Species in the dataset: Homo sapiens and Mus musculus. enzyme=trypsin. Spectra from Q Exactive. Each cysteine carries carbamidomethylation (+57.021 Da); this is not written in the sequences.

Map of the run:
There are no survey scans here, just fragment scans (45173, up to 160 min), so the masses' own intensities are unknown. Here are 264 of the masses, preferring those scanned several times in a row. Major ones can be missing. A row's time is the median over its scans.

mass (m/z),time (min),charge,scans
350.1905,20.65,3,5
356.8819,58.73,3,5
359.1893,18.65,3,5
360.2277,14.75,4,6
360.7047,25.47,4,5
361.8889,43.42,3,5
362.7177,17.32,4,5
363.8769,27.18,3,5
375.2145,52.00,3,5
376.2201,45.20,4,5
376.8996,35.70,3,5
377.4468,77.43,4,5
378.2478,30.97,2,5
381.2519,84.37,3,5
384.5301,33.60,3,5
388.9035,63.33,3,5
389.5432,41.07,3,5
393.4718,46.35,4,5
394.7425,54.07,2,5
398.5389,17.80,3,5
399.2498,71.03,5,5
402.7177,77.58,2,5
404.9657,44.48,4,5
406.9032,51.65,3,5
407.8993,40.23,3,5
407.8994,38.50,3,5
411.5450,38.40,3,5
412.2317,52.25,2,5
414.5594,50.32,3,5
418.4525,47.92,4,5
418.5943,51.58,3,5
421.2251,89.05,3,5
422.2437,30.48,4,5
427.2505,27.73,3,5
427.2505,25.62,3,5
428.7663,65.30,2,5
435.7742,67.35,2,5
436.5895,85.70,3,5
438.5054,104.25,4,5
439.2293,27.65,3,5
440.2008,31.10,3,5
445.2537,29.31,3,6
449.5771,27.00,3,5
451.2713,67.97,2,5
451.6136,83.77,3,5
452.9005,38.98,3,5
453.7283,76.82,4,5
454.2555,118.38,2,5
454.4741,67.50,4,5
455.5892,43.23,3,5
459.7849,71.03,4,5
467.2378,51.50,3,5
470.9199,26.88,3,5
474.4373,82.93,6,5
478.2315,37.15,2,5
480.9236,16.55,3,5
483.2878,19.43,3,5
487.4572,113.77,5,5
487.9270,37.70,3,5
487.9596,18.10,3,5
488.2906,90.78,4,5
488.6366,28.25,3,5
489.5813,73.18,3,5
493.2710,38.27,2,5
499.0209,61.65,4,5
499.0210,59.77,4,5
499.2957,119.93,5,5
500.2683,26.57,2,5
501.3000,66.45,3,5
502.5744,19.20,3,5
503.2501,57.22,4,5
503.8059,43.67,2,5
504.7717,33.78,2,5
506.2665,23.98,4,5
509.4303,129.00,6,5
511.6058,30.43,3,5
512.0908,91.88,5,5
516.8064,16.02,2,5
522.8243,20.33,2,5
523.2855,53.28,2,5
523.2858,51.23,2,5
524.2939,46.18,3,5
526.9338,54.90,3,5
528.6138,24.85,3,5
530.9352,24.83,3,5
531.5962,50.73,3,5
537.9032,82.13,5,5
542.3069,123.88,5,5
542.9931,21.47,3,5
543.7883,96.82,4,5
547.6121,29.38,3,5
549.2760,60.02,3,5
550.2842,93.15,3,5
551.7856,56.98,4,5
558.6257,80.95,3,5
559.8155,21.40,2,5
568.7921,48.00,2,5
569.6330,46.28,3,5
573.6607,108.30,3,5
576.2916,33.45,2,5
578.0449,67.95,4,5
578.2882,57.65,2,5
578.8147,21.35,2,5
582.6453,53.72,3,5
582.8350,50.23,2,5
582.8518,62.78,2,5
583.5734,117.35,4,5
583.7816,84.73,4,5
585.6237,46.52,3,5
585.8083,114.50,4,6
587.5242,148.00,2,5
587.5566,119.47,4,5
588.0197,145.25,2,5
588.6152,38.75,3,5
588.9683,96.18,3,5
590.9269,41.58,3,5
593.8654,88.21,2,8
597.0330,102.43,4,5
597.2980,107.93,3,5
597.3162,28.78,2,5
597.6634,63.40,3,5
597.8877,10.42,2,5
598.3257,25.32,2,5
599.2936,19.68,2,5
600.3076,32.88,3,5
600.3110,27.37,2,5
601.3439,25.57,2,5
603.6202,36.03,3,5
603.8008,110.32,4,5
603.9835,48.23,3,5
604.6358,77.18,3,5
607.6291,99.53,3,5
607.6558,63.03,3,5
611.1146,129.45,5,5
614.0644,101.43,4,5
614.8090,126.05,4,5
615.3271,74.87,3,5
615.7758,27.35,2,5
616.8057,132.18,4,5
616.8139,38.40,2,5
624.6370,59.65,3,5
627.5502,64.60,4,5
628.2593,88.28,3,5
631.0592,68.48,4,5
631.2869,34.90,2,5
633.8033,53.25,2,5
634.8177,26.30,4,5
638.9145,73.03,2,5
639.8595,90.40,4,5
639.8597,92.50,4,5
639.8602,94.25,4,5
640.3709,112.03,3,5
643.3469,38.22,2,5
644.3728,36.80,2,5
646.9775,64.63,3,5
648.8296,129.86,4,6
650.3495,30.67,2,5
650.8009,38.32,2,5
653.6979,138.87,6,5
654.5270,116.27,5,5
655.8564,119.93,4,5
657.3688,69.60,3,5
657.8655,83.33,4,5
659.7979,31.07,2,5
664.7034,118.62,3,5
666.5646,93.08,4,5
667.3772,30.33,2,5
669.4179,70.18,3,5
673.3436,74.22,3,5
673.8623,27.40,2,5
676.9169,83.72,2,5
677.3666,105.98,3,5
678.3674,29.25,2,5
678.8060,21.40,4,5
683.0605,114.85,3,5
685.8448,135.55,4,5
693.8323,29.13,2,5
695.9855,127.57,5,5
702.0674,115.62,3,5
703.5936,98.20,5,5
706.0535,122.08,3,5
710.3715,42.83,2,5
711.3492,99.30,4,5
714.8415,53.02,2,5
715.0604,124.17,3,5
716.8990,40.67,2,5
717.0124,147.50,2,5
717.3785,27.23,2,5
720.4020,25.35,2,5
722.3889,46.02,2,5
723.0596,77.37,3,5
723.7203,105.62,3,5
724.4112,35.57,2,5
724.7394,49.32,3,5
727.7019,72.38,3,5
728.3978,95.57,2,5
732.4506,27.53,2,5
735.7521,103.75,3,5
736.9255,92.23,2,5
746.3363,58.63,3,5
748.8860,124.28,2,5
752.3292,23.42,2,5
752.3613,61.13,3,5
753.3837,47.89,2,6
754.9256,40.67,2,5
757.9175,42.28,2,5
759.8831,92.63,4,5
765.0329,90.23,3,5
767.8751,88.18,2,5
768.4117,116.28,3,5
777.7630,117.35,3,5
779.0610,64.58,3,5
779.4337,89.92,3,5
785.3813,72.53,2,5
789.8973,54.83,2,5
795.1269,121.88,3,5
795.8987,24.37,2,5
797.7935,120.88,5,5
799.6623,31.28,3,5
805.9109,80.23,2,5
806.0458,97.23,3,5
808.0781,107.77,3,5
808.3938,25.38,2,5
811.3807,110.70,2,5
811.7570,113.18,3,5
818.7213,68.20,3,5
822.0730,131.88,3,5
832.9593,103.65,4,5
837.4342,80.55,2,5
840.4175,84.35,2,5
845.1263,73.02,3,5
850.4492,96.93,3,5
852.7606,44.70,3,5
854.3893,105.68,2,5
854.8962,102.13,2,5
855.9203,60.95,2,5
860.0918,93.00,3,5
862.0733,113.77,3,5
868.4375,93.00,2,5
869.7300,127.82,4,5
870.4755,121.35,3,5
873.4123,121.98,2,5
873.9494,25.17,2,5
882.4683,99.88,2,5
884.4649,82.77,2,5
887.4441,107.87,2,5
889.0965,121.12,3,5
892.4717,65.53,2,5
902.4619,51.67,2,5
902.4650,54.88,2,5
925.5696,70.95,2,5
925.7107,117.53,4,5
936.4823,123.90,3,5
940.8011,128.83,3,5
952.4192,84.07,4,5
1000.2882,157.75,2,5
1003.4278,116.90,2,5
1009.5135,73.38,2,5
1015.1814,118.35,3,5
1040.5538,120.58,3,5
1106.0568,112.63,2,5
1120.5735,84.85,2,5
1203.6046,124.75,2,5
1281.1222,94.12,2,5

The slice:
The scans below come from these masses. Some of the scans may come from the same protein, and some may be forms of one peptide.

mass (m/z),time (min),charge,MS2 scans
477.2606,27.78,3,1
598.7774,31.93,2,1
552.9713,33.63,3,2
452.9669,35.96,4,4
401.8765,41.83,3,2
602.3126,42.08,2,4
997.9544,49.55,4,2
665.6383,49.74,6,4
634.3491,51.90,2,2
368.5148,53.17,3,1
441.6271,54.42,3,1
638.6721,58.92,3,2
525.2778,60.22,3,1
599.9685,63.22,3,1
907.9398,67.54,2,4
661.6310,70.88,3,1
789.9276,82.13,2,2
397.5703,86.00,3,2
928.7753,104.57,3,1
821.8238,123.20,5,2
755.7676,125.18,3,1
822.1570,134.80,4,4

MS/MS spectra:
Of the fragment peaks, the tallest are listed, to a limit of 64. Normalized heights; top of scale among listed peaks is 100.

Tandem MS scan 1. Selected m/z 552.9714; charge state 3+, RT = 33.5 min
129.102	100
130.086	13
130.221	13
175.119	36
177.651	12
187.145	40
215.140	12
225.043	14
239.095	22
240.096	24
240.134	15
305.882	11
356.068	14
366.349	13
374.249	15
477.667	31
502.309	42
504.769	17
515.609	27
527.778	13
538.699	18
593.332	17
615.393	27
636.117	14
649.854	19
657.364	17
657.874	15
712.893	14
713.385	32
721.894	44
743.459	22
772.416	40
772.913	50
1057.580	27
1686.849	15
Assignment: LTEQKGEQQIQKAR - confident
Peak assignments: 175.12 is y1; 374.25 is y3; 502.31 is y4; 615.39 is y5; 743.46 is y6; 1057.58 is y9; 593.33 is y10^2; 721.89 is y12^2; 772.42 is y13^2; 215.14 is b2; 657.36 is b6; 712.89 is y12-H2O^2; 713.39 is y12-NH3^2; 187.15 is a2; 772.91 is y13^2 isotope

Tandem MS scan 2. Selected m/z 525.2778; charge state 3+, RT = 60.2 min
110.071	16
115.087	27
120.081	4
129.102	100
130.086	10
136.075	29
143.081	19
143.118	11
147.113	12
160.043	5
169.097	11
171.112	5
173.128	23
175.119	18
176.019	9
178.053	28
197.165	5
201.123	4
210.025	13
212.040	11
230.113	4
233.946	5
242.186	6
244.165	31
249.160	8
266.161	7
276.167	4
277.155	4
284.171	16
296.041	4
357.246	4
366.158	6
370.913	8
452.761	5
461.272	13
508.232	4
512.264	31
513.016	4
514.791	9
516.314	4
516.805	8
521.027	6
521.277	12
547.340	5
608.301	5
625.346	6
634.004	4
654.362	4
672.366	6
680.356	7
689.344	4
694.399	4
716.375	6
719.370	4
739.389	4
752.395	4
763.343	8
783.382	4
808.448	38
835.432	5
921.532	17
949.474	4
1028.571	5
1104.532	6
Assignment: AASLKSNYNLPMHK - confident
Peak assignments: 147.11 is y1; 284.17 is y2; 512.26 is y4; 625.35 is y5; 739.39 is y6; 716.38 is y12^2; 143.08 is b2; 230.11 is b3; 672.37 is b7; 835.43 is b8; 949.47 is b9; 129.10 is y1-H2O; 130.09 is y1-NH3; 266.16 is y2-H2O; 654.36 is b7-H2O; 115.09 is a2; 366.16 is internal PMH; 110.07 is immonium H; 136.08 is immonium Y

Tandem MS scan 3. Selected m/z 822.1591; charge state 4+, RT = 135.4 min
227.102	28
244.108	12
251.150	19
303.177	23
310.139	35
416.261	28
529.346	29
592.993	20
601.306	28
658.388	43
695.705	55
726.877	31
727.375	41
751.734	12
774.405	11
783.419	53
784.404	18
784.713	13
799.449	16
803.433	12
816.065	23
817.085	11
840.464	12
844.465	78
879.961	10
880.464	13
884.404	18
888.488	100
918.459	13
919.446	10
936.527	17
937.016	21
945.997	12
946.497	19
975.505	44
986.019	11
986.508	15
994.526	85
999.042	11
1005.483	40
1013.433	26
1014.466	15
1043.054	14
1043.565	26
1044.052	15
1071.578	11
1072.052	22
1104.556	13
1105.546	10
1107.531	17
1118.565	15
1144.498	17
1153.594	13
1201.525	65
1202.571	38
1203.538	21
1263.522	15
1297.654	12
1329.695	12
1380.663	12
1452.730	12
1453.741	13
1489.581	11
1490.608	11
Assignment: unidentified
Some peaks fit a peptide that may have been co-isolated: GWTGQESLSDSDPEMWELLQR [z=3] - 244.11 is b2; 303.18 is y2; 416.26 is y3; 529.35 is y4; 658.39 is y5; 844.47 is y6; 975.51 is y7; 1104.56 is y8

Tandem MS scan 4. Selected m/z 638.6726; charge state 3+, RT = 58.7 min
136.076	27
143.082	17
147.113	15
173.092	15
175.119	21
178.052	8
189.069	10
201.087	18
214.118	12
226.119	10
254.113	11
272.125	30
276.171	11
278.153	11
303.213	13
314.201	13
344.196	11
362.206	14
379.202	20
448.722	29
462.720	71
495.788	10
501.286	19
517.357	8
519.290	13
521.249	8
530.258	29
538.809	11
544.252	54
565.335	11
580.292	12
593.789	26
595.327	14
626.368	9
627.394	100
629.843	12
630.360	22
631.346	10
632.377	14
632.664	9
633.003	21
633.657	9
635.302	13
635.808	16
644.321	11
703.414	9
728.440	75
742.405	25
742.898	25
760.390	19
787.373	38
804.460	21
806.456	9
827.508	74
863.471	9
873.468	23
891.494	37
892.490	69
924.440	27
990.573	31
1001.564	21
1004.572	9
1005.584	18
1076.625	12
Assignment: MGGGKGAIDHYVTPVKAGR - confident
Peak assignments: 175.12 is y1; 627.39 is y6; 314.20 is y6^2; 728.44 is y7; 827.51 is y8; 990.57 is y9; 495.79 is y9^2; 742.41 is y14^2; 806.46 is y15^2; 863.47 is y17^2; 189.07 is b2; 787.37 is b9; 924.44 is b10; 462.72 is b10^2; 544.25 is b11^2; 593.79 is b12^2; 635.30 is b13-H2O^2; 632.66 is parent-H2O^3; 633.00 is parent-NH3^3; 136.08 is immonium Y; 635.81 is b13-H2O^2 isotope
Likely interfering peptide: EAALSTALSEKR [z=2] - 201.09 is b2; 272.13 is b3; 303.21 is y2; 519.29 is y4; 644.32 is b7; 703.41 is y6; 804.46 is y7; 891.49 is y8; 1004.57 is y9

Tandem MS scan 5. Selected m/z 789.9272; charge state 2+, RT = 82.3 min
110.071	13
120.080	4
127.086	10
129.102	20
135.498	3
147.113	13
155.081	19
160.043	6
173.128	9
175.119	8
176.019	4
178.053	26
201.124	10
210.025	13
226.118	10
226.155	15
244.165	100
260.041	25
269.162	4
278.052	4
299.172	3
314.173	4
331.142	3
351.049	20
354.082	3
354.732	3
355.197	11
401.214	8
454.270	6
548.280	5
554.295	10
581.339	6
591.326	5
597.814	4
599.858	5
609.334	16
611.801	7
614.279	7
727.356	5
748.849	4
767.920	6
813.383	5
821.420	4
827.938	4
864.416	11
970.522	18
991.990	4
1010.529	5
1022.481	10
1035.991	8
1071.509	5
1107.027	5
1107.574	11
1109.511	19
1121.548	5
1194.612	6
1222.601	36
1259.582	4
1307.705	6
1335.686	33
Assignment: SLATVHPDSSNLIPK - confident
Peak assignments: 147.11 is y1; 244.17 is y2; 970.52 is y9; 1107.57 is y10; 554.30 is y10^2; 1307.71 is y12; 201.12 is b2; 609.33 is b6; 821.42 is b8; 1109.51 is b11; 1222.60 is b12; 611.80 is b12^2; 1335.69 is b13; 129.10 is y1-H2O; 226.16 is y2-H2O; 355.20 is b4-H2O; 454.27 is b5-H2O; 591.33 is b6-H2O; 173.13 is a2; 581.34 is a6; 1194.61 is a12; 614.28 is internal PDSSNL; 110.07 is immonium H

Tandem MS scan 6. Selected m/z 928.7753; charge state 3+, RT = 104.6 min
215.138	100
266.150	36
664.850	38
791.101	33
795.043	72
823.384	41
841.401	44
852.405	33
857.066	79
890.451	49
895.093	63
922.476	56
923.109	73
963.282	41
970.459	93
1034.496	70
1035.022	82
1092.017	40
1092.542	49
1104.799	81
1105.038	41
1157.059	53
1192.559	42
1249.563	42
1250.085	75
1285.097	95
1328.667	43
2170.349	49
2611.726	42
Assignment: TLADAEDKCVIEGNNCTFVRDLSR with an M+1 precursor - fairly confident
Peak assignments: 890.45 is y15^2; 970.46 is y16^2; 1034.50 is y17^2; 1092.02 is y18^2; 1249.56 is y21^2; 1285.10 is y22^2; 857.07 is y22^3; 215.14 is b2

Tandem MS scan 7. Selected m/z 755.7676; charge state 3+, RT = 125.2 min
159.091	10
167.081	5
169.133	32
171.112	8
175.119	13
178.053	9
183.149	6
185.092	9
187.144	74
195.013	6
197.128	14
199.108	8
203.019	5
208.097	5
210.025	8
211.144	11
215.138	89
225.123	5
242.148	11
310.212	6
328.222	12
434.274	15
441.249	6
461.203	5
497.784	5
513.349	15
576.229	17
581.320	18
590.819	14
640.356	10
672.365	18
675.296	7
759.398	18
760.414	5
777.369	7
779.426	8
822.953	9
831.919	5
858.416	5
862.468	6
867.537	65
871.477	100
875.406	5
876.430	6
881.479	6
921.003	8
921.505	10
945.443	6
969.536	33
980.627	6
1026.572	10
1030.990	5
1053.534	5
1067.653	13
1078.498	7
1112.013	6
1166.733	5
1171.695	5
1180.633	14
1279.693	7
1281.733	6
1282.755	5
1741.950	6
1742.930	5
Assignment: TLLPVPSFEDVSIPEKPKLR - confident
Peak assignments: 175.12 is y1; 513.35 is y4; 867.54 is y7; 434.27 is y7^2; 980.63 is y8; 1067.65 is y9; 1166.73 is y10; 1281.73 is y11; 779.43 is y13^2; 822.95 is y14^2; 1741.95 is y15; 871.48 is y15^2; 921.00 is y16^2; 969.54 is y17^2; 215.14 is b2; 328.22 is b3; 862.47 is y15-H2O^2; 197.13 is b2-H2O; 310.21 is b3-H2O; 1180.63 is b11-H2O; 187.14 is a2; 167.08 is internal PS-H2O; 183.15 is internal LP-CO; 185.09 is internal PS; 211.14 is internal LP; 461.20 is internal PSFE; 576.23 is internal PSFED; 675.30 is internal PSFEDV; 921.51 is y16^2 isotope

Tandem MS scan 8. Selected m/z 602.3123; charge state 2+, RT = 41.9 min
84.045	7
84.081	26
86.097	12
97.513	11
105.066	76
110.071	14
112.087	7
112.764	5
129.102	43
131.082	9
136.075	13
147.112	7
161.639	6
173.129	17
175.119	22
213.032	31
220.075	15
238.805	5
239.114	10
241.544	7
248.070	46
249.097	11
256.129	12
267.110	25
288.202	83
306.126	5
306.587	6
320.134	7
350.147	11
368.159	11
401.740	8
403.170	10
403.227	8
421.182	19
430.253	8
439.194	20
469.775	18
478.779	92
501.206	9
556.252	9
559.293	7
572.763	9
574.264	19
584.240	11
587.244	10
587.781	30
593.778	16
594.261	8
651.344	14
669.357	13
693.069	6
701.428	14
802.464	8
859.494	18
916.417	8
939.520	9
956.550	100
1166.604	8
Assignment: SCPGTVAKDLR - confident
Peak assignments: 175.12 is y1; 288.20 is y2; 403.23 is y3; 701.43 is y6; 401.74 is y7^2; 859.49 is y8; 430.25 is y8^2; 956.55 is y9; 478.78 is y9^2; 248.07 is b2; 916.42 is b9; 939.52 is y9-NH3; 469.78 is y9-H2O^2; 220.08 is a2; 256.13 is internal PGT; 84.08 is immonium K-NH3; 86.10 is immonium L/I; 112.09 is immonium R-NH3

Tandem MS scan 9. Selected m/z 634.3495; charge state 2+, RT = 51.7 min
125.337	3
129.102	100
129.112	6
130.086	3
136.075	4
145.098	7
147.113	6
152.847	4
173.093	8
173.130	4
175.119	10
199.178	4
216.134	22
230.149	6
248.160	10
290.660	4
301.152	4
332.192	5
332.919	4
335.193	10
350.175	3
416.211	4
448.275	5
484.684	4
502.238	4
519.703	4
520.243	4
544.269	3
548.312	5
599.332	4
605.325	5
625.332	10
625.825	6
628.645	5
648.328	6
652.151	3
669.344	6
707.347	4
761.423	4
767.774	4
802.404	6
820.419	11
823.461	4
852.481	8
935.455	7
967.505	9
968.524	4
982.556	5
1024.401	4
Assignment: ATKDGTFVISKT - confident
Peak assignments: 248.16 is y2; 335.19 is y3; 448.28 is y4; 852.48 is y8; 967.51 is y9; 548.31 is y10^2; 173.09 is b2; 416.21 is b4; 820.42 is b8; 230.15 is y2-H2O; 802.40 is b8-H2O; 145.10 is a2; 625.33 is parent-H2O^2; 625.83 is parent-NH3^2; 301.15 is internal KDG

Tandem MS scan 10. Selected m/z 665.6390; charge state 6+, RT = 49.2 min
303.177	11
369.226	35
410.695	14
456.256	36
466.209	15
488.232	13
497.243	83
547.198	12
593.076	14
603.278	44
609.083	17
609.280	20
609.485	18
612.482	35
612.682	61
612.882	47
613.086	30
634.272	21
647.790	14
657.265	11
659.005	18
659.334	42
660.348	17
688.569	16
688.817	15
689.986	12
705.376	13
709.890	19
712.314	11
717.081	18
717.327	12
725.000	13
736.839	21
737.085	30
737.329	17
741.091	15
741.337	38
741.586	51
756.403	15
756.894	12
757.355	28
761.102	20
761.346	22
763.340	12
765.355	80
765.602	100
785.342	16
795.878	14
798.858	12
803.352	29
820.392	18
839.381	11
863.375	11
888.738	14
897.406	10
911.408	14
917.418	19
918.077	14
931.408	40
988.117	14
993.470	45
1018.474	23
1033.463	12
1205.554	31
Assignment: SSDEQKQQPPNSFSQQHSETQGAEKPDPESSHSPPR - fairly confident
Peak assignments: 369.23 is y3; 456.26 is y4; 993.47 is y9; 497.24 is y9^2; 1205.55 is y11; 603.28 is y11^2; 488.23 is y13^3; 795.88 is y15^2; 1018.47 is y19^2; 725.00 is y20^3; 839.38 is y23^3; 917.42 is y25^3; 547.20 is b5; 803.35 is b7; 931.41 is b8; 466.21 is b8^2; 737.33 is b13^2; 785.34 is b7-H2O

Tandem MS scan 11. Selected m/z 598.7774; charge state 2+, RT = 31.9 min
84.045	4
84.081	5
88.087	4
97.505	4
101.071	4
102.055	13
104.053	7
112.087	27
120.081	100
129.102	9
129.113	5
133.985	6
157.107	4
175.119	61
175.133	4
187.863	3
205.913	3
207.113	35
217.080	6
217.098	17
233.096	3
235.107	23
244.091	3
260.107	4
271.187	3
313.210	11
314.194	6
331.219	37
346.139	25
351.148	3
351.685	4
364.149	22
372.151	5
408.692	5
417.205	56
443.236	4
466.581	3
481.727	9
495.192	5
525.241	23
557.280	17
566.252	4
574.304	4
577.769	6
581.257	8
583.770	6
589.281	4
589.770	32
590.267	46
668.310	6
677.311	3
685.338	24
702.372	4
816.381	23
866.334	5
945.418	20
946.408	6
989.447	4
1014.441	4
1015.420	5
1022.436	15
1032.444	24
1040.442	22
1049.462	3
Assignment: FSEMQNERR - confident
Peak assignments: 175.12 is y1; 331.22 is y2; 574.30 is y4; 351.69 is y5^2; 417.21 is y6^2; 481.73 is y7^2; 525.24 is y8^2; 235.11 is b2; 364.15 is b3; 495.19 is b4; 866.33 is b7; 1022.44 is b8; 157.11 is y1-H2O; 313.21 is y2-H2O; 314.19 is y2-NH3; 443.24 is y3-NH3; 557.28 is y4-NH3; 685.34 is y5-NH3; 816.38 is y6-NH3; 408.69 is y6-NH3^2; 945.42 is y7-NH3; 1032.44 is y8-NH3; 217.10 is b2-H2O; 346.14 is b3-H2O; 207.11 is a2; 589.77 is parent-H2O^2; 590.27 is parent-NH3^2; 217.08 is internal SE; 244.09 is internal NE; 260.11 is internal MQ; 372.15 is internal QNE; 84.05 is immonium E-H2O; 101.07 is immonium Q; 102.06 is immonium E; 104.05 is immonium M; 112.09 is immonium R-NH3; 120.08 is immonium F; 129.11 is immonium R

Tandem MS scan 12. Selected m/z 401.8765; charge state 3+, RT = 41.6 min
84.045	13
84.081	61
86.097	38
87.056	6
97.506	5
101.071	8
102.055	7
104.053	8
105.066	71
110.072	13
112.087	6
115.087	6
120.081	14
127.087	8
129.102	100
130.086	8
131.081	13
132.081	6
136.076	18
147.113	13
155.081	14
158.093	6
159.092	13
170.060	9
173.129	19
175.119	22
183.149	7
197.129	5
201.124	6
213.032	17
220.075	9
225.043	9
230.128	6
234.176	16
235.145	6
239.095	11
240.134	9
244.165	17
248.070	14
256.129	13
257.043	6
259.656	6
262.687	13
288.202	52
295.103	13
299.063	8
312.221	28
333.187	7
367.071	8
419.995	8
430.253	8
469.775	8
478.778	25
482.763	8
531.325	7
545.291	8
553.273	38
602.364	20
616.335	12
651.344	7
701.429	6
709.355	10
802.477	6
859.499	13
The same neutral mass as scan 8, at another charge and at about the same time. The peaks in common include that scan's b2, y1, y2, y6, y8, y8^2 and y9^2.
Assignment: SCPGTVAKDLR - confident
Peak assignments: 175.12 is y1; 288.20 is y2; 531.33 is y4; 602.36 is y5; 701.43 is y6; 802.48 is y7; 859.50 is y8; 430.25 is y8^2; 478.78 is y9^2; 248.07 is b2; 158.09 is y1-NH3; 469.78 is y9-H2O^2; 220.08 is a2; 256.13 is internal PGT; 84.08 is immonium K-NH3; 86.10 is immonium L/I; 112.09 is immonium R-NH3

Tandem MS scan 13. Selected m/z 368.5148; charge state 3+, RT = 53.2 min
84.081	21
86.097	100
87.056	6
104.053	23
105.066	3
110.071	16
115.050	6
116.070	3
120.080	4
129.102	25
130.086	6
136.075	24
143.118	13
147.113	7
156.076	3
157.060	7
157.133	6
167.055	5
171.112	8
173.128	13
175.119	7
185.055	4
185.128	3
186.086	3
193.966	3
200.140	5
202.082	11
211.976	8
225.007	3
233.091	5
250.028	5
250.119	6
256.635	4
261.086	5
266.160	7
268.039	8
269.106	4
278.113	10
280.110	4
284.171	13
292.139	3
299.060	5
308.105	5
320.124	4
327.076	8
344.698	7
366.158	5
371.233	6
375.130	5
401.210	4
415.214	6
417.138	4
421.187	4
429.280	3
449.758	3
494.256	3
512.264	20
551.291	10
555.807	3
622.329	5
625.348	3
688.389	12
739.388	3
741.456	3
Against scan 2, this peptide measures about 470.29 Da lighter. Recurring here: that scan's y1, y2, y4, y5 and y6. Moved by the same mass: that scan's b7 to 202.08 (b2 here).
Assignment: SNYNLPMHK - confident
Peak assignments: 147.11 is y1; 284.17 is y2; 415.21 is y3; 512.26 is y4; 256.64 is y4^2; 625.35 is y5; 739.39 is y6; 202.08 is b2; 129.10 is y1-H2O; 130.09 is y1-NH3; 266.16 is y2-H2O; 494.26 is y4-H2O; 185.06 is b2-NH3; 250.12 is internal NY-CO; 269.11 is internal MH; 278.11 is internal NY; 366.16 is internal PMH; 84.08 is immonium K-NH3; 86.10 is immonium L/I; 87.06 is immonium N; 104.05 is immonium M; 110.07 is immonium H; 136.08 is immonium Y

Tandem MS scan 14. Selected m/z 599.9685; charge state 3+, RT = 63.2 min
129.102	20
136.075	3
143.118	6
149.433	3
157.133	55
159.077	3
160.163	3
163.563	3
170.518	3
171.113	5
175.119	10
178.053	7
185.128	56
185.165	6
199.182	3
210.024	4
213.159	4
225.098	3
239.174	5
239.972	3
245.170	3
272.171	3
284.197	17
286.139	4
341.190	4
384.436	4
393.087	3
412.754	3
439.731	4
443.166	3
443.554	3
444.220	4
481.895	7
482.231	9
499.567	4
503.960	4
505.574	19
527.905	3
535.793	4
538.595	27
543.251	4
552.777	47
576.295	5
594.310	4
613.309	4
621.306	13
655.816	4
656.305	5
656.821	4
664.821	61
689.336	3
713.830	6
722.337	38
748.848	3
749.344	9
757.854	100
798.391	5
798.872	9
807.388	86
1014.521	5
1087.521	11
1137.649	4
Assignment: ALVADSHPESERISMR - confident
Peak assignments: 175.12 is y1; 439.73 is y7^2; 552.78 is y9^2; 621.31 is y10^2; 664.82 is y11^2; 722.34 is y12^2; 757.85 is y13^2; 505.57 is y13^3; 807.39 is y14^2; 538.60 is y14^3; 185.13 is b2; 284.20 is b3; 1087.52 is y9-NH3; 655.82 is y11-H2O^2; 656.31 is y11-NH3^2; 748.85 is y13-H2O^2; 749.34 is y13-NH3^2; 798.87 is y14-NH3^2; 157.13 is a2; 143.12 is internal VA-CO; 171.11 is internal VA; 185.17 is internal LV-CO; 213.16 is internal LV; 225.10 is internal SH; 286.14 is internal VAD

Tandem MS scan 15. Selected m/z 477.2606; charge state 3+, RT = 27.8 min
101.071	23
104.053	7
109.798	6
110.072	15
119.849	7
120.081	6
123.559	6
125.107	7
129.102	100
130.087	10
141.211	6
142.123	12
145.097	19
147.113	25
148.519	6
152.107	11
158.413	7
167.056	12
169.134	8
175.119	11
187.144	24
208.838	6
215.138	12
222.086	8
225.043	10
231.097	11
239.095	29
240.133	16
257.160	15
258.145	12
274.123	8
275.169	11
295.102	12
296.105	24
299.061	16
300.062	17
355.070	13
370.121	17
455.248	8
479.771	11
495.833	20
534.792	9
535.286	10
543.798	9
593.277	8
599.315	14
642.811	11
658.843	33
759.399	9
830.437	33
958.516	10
Against scan 1, this peptide measures about 227.13 Da lighter. Shared peaks include that scan's b2. Moved by the same mass, divided by the ion's charge: scan 1's y3 to 147.11 (y1 here), y4 to 275.17 (y2 here), y9 to 830.44 (y7 here), y10^2 to 479.77 (y8^2 here), y13^2 to 658.84 (y11^2 here).
Assignment: LTEQKGEQQIQK - confident
Peak assignments: 147.11 is y1; 275.17 is y2; 830.44 is y7; 479.77 is y8^2; 543.80 is y9^2; 658.84 is y11^2; 215.14 is b2; 129.10 is y1-H2O; 130.09 is y1-NH3; 257.16 is y2-H2O; 258.15 is y2-NH3; 534.79 is y9-H2O^2; 535.29 is y9-NH3^2; 599.32 is y10-H2O^2; 187.14 is a2; 101.07 is immonium Q

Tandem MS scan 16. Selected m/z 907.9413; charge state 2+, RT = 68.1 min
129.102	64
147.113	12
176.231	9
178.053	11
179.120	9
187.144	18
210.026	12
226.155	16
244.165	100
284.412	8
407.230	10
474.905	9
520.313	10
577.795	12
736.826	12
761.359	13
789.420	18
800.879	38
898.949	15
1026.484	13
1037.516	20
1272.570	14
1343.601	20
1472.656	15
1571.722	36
Assignment: KEK(ac)CGEKHICCVPK - doubtful; or KEKCGEK(ac)HICCVPK - doubtful; or K(ac)EKCGEKHICCVPK - doubtful
Peak assignments (top candidate): 147.11 is y1; 244.17 is y2; 1472.66 is b11; 736.83 is b11^2; 1571.72 is b12; 129.10 is y1-H2O; 226.16 is y2-H2O

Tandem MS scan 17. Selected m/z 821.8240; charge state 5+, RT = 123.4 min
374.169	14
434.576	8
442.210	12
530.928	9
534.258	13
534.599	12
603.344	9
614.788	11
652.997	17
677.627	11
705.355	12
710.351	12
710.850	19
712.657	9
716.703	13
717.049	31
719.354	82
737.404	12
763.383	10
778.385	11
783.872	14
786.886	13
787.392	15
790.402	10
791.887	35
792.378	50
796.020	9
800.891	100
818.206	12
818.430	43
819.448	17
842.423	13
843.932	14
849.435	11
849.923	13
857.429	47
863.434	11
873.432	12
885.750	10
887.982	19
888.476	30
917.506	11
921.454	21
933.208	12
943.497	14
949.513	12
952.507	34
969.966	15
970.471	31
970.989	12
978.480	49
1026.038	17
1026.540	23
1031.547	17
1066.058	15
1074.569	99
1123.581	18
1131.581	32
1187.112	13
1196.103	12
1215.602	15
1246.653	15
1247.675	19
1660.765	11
Assignment: QGREQNKPDSSPLYIQNPFETSLNISKNVSQSQLQK with an M+2 precursor - fairly confident
Peak assignments: 603.34 is y5; 818.43 is y7; 917.51 is y8; 1031.55 is y9; 1246.65 is y11; 737.40 is y13^2; 887.98 is y16^2; 952.51 is y17^2; 1026.04 is y18^2; 1074.57 is y19^2; 716.70 is y19^3; 1131.58 is y20^2; 442.21 is b12^3; 719.35 is b13^2; 800.89 is b14^2; 534.26 is b14^3; 857.43 is b15^2; 921.45 is b16^2; 978.48 is b17^2; 1215.60 is b21^2; 943.50 is y17-H2O^2; 1066.06 is y19-NH3^2; 1187.11 is y21-NH3^2; 710.35 is b13-H2O^2; 710.85 is b13-NH3^2; 791.89 is b14-H2O^2; 792.38 is b14-NH3^2; 969.97 is b17-NH3^2; 374.17 is internal PFE; 888.48 is y16^2 isotope; 970.47 is b17-NH3^2 isotope; 1026.54 is y18^2 isotope

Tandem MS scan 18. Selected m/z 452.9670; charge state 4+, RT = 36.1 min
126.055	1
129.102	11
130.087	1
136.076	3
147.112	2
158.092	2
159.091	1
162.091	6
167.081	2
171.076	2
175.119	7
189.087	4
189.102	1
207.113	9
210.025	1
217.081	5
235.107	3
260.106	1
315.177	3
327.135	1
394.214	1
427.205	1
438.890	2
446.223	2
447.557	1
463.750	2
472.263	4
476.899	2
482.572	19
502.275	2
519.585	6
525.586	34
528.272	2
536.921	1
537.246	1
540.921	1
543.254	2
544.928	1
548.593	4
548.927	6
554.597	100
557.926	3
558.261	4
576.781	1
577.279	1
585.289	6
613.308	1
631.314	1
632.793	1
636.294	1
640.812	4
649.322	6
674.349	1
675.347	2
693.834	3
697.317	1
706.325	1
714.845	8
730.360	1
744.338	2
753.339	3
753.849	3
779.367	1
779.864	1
Assignment: FSEMQNERREQAQR - confident
Peak assignments: 175.12 is y1; 502.28 is y4; 631.31 is y5; 394.21 is y6^2; 472.26 is y7^2; 315.18 is y7^3; 438.89 is y10^3; 482.57 is y11^3; 525.59 is y12^3; 554.60 is y13^3; 235.11 is b2; 753.85 is b12^2; 158.09 is y1-NH3; 613.31 is y5-H2O; 463.75 is y7-NH3^2; 528.27 is y8-NH3^2; 585.29 is y9-NH3^2; 649.32 is y10-NH3^2; 714.85 is y11-NH3^2; 779.37 is y12-NH3^2; 207.11 is a2; 189.09 is internal SE-CO; 217.08 is internal SE; 260.11 is internal MQ; 779.86 is y12-NH3^2 isotope

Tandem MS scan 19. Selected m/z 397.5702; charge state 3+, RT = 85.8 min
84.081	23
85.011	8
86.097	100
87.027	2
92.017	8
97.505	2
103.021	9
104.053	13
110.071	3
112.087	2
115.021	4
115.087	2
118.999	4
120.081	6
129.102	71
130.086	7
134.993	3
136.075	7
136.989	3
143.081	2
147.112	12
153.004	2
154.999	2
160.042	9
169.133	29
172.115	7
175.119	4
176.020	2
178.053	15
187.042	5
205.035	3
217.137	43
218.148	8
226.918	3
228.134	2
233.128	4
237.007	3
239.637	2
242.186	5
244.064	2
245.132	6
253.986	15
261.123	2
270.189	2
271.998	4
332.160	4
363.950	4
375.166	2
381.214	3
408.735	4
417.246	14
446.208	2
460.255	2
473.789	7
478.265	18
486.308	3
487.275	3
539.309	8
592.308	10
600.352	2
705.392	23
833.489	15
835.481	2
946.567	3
Assignment: IMLKLNPYAK - confident
Peak assignments: 147.11 is y1; 218.15 is y2; 381.21 is y3; 478.27 is y4; 239.64 is y4^2; 592.31 is y5; 705.39 is y6; 833.49 is y7; 417.25 is y7^2; 946.57 is y8; 473.79 is y8^2; 539.31 is y9^2; 245.13 is b2; 486.31 is b4; 487.28 is b8^2; 129.10 is y1-H2O; 130.09 is y1-NH3; 460.26 is y4-H2O; 408.74 is y7-NH3^2; 217.14 is a2; 228.13 is internal LN; 233.13 is internal PY-CO; 242.19 is internal LK; 261.12 is internal PY; 332.16 is internal PYA; 375.17 is internal NPY; 84.08 is immonium K-NH3; 86.10 is immonium L/I; 104.05 is immonium M; 136.08 is immonium Y

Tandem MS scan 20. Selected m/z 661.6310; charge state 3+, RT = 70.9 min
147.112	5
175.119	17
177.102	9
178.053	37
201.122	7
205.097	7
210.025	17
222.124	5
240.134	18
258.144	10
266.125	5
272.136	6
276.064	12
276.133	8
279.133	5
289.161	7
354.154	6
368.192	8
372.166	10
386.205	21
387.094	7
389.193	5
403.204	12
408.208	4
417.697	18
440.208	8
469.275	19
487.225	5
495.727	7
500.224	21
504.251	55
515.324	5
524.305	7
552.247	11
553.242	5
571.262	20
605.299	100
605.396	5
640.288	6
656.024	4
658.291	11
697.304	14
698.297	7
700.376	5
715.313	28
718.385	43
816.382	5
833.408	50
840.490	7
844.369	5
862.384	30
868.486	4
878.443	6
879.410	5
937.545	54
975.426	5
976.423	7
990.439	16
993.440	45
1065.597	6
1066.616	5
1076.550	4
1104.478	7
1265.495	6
Assignment: FSHQASGFQCDLTTNNR - confident
Peak assignments: 175.12 is y1; 289.16 is y2; 403.20 is y3; 504.25 is y4; 605.30 is y5; 718.39 is y6; 833.41 is y7; 993.44 is y8; 372.17 is b3; 500.22 is b4; 571.26 is b5; 658.29 is b6; 715.31 is b7; 862.38 is b8; 990.44 is b9; 495.73 is b9^2; 1265.50 is b11; 272.14 is y2-NH3; 487.23 is y4-NH3; 700.38 is y6-H2O; 816.38 is y7-NH3; 975.43 is y8-H2O; 1104.48 is y9-NH3; 552.25 is y9-H2O^2; 354.15 is b3-H2O; 640.29 is b6-H2O; 697.30 is b7-H2O; 844.37 is b8-H2O; 177.10 is internal GF-CO; 205.10 is internal GF; 266.13 is internal HQ; 276.06 is internal CD; 276.13 is internal FQ

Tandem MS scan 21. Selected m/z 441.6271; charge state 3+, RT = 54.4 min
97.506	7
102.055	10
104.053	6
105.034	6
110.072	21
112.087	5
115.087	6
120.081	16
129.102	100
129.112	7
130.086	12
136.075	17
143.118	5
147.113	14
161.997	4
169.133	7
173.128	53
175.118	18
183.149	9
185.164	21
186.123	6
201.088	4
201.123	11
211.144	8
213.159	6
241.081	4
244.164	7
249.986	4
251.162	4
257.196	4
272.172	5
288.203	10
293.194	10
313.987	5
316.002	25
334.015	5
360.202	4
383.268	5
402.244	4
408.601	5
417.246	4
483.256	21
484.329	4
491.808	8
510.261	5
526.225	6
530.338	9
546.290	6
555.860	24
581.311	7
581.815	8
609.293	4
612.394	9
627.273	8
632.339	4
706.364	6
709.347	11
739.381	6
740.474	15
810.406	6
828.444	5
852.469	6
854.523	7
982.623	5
Assignment: VLKKNPLKNLR - confident
Peak assignments: 175.12 is y1; 288.20 is y2; 402.24 is y3; 530.34 is y4; 740.47 is y6; 854.52 is y7; 982.62 is y8; 491.81 is y8^2; 555.86 is y9^2; 612.39 is y10^2; 408.60 is y10^3; 213.16 is b2; 185.16 is a2; 112.09 is immonium R-NH3; 129.11 is immonium R

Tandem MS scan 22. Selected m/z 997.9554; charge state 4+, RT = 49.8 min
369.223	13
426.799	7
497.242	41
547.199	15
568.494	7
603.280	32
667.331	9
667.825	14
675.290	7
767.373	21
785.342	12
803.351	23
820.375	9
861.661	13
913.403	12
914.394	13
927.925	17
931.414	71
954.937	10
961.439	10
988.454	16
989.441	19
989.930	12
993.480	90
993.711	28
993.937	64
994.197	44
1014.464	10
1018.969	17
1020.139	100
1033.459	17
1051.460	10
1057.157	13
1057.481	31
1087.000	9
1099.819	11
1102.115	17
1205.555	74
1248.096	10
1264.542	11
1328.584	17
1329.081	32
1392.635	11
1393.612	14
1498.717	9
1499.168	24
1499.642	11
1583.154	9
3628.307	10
The same neutral mass as scan 10, in a different charge state. Recurring here: that scan's b5, b7, b8, y3, y9, y9^2, y11 and y11^2.
Assignment: SSDEQKQQPPNSFSQQHSETQGAEKPDPESSHSPPR - fairly confident
Peak assignments: 369.22 is y3; 767.37 is y7; 993.48 is y9; 497.24 is y9^2; 1205.56 is y11; 603.28 is y11^2; 667.33 is y12^2; 1087.00 is y20^2; 1020.14 is y28^3; 547.20 is b5; 675.29 is b6; 803.35 is b7; 931.41 is b8; 1328.58 is b24^2; 1392.64 is b25^2; 785.34 is b7-H2O; 913.40 is b8-H2O; 914.39 is b8-NH3; 993.71 is parent-NH3^4; 1329.08 is b24^2 isotope

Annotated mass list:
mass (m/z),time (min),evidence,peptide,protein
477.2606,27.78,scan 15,LTEQKGEQQIQK,SUPT16H
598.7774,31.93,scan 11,FSEMQNERR,MTPAP
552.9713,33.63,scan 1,LTEQKGEQQIQKAR,SUPT16H
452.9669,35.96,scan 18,FSEMQNERREQAQR,MTPAP
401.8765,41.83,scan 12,SCPGTVAKDLR,MTPAP
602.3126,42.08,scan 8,SCPGTVAKDLR,MTPAP
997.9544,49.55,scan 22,SSDEQKQQPPNSFSQQHSETQGAEKPDPESSHSPPR,COQ9
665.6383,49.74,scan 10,SSDEQKQQPPNSFSQQHSETQGAEKPDPESSHSPPR,COQ9
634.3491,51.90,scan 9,ATKDGTFVISKT,PTPMT1
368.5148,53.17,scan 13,SNYNLPMHK,RPL4
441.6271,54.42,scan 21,VLKKNPLKNLR,RPL4
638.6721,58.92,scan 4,MGGGKGAIDHYVTPVKAGR,MRPL16
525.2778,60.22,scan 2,AASLKSNYNLPMHK,RPL4
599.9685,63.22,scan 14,ALVADSHPESERISMR,SPTBN1
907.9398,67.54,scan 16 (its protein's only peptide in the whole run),KEK(ac)CGEKHICCVPK (only a guess),"DEFB115, if the peptide is right (rests on one peptide)"
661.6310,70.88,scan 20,FSHQASGFQCDLTTNNR,MTPAP
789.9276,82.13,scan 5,SLATVHPDSSNLIPK,SFXN4
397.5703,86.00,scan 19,IMLKLNPYAK,RPL4
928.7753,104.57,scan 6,TLADAEDKCVIEGNNCTFVRDLSR with an M+1 precursor,MTPAP
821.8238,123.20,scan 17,QGREQNKPDSSPLYIQNPFETSLNISKNVSQSQLQK with an M+2 precursor,MTPAP
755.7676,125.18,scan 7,TLLPVPSFEDVSIPEKPKLR,MRPL16
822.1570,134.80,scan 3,no label,-

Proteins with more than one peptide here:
- Scans 1 and 15: 2 peptides of FACT complex subunit SPT16 (SUPT16H, Q9Y5B9). These scans cover residues 493-506 of its 1047 residues.
- Scans 2, 13, 19 and 21: 4 peptides of Large ribosomal subunit protein uL4 (RPL4, P36578). These scans cover residues 270-283 and 313-333 of its 427 residues.
- Scans 4 and 7: 2 peptides of Large ribosomal subunit protein uL16m (MRPL16, Q9NX20). These scans cover residues 32-51 and 140-158 of its 251 residues.
- Scans 6, 8, 11, 12, 17, 18 and 20: 6 peptides of Poly(A) RNA polymerase, mitochondrial (MTPAP, Q9NVV4). These scans cover residues 31-41, 63-76, 315-331, 404-427 and 462-497 of its 582 residues.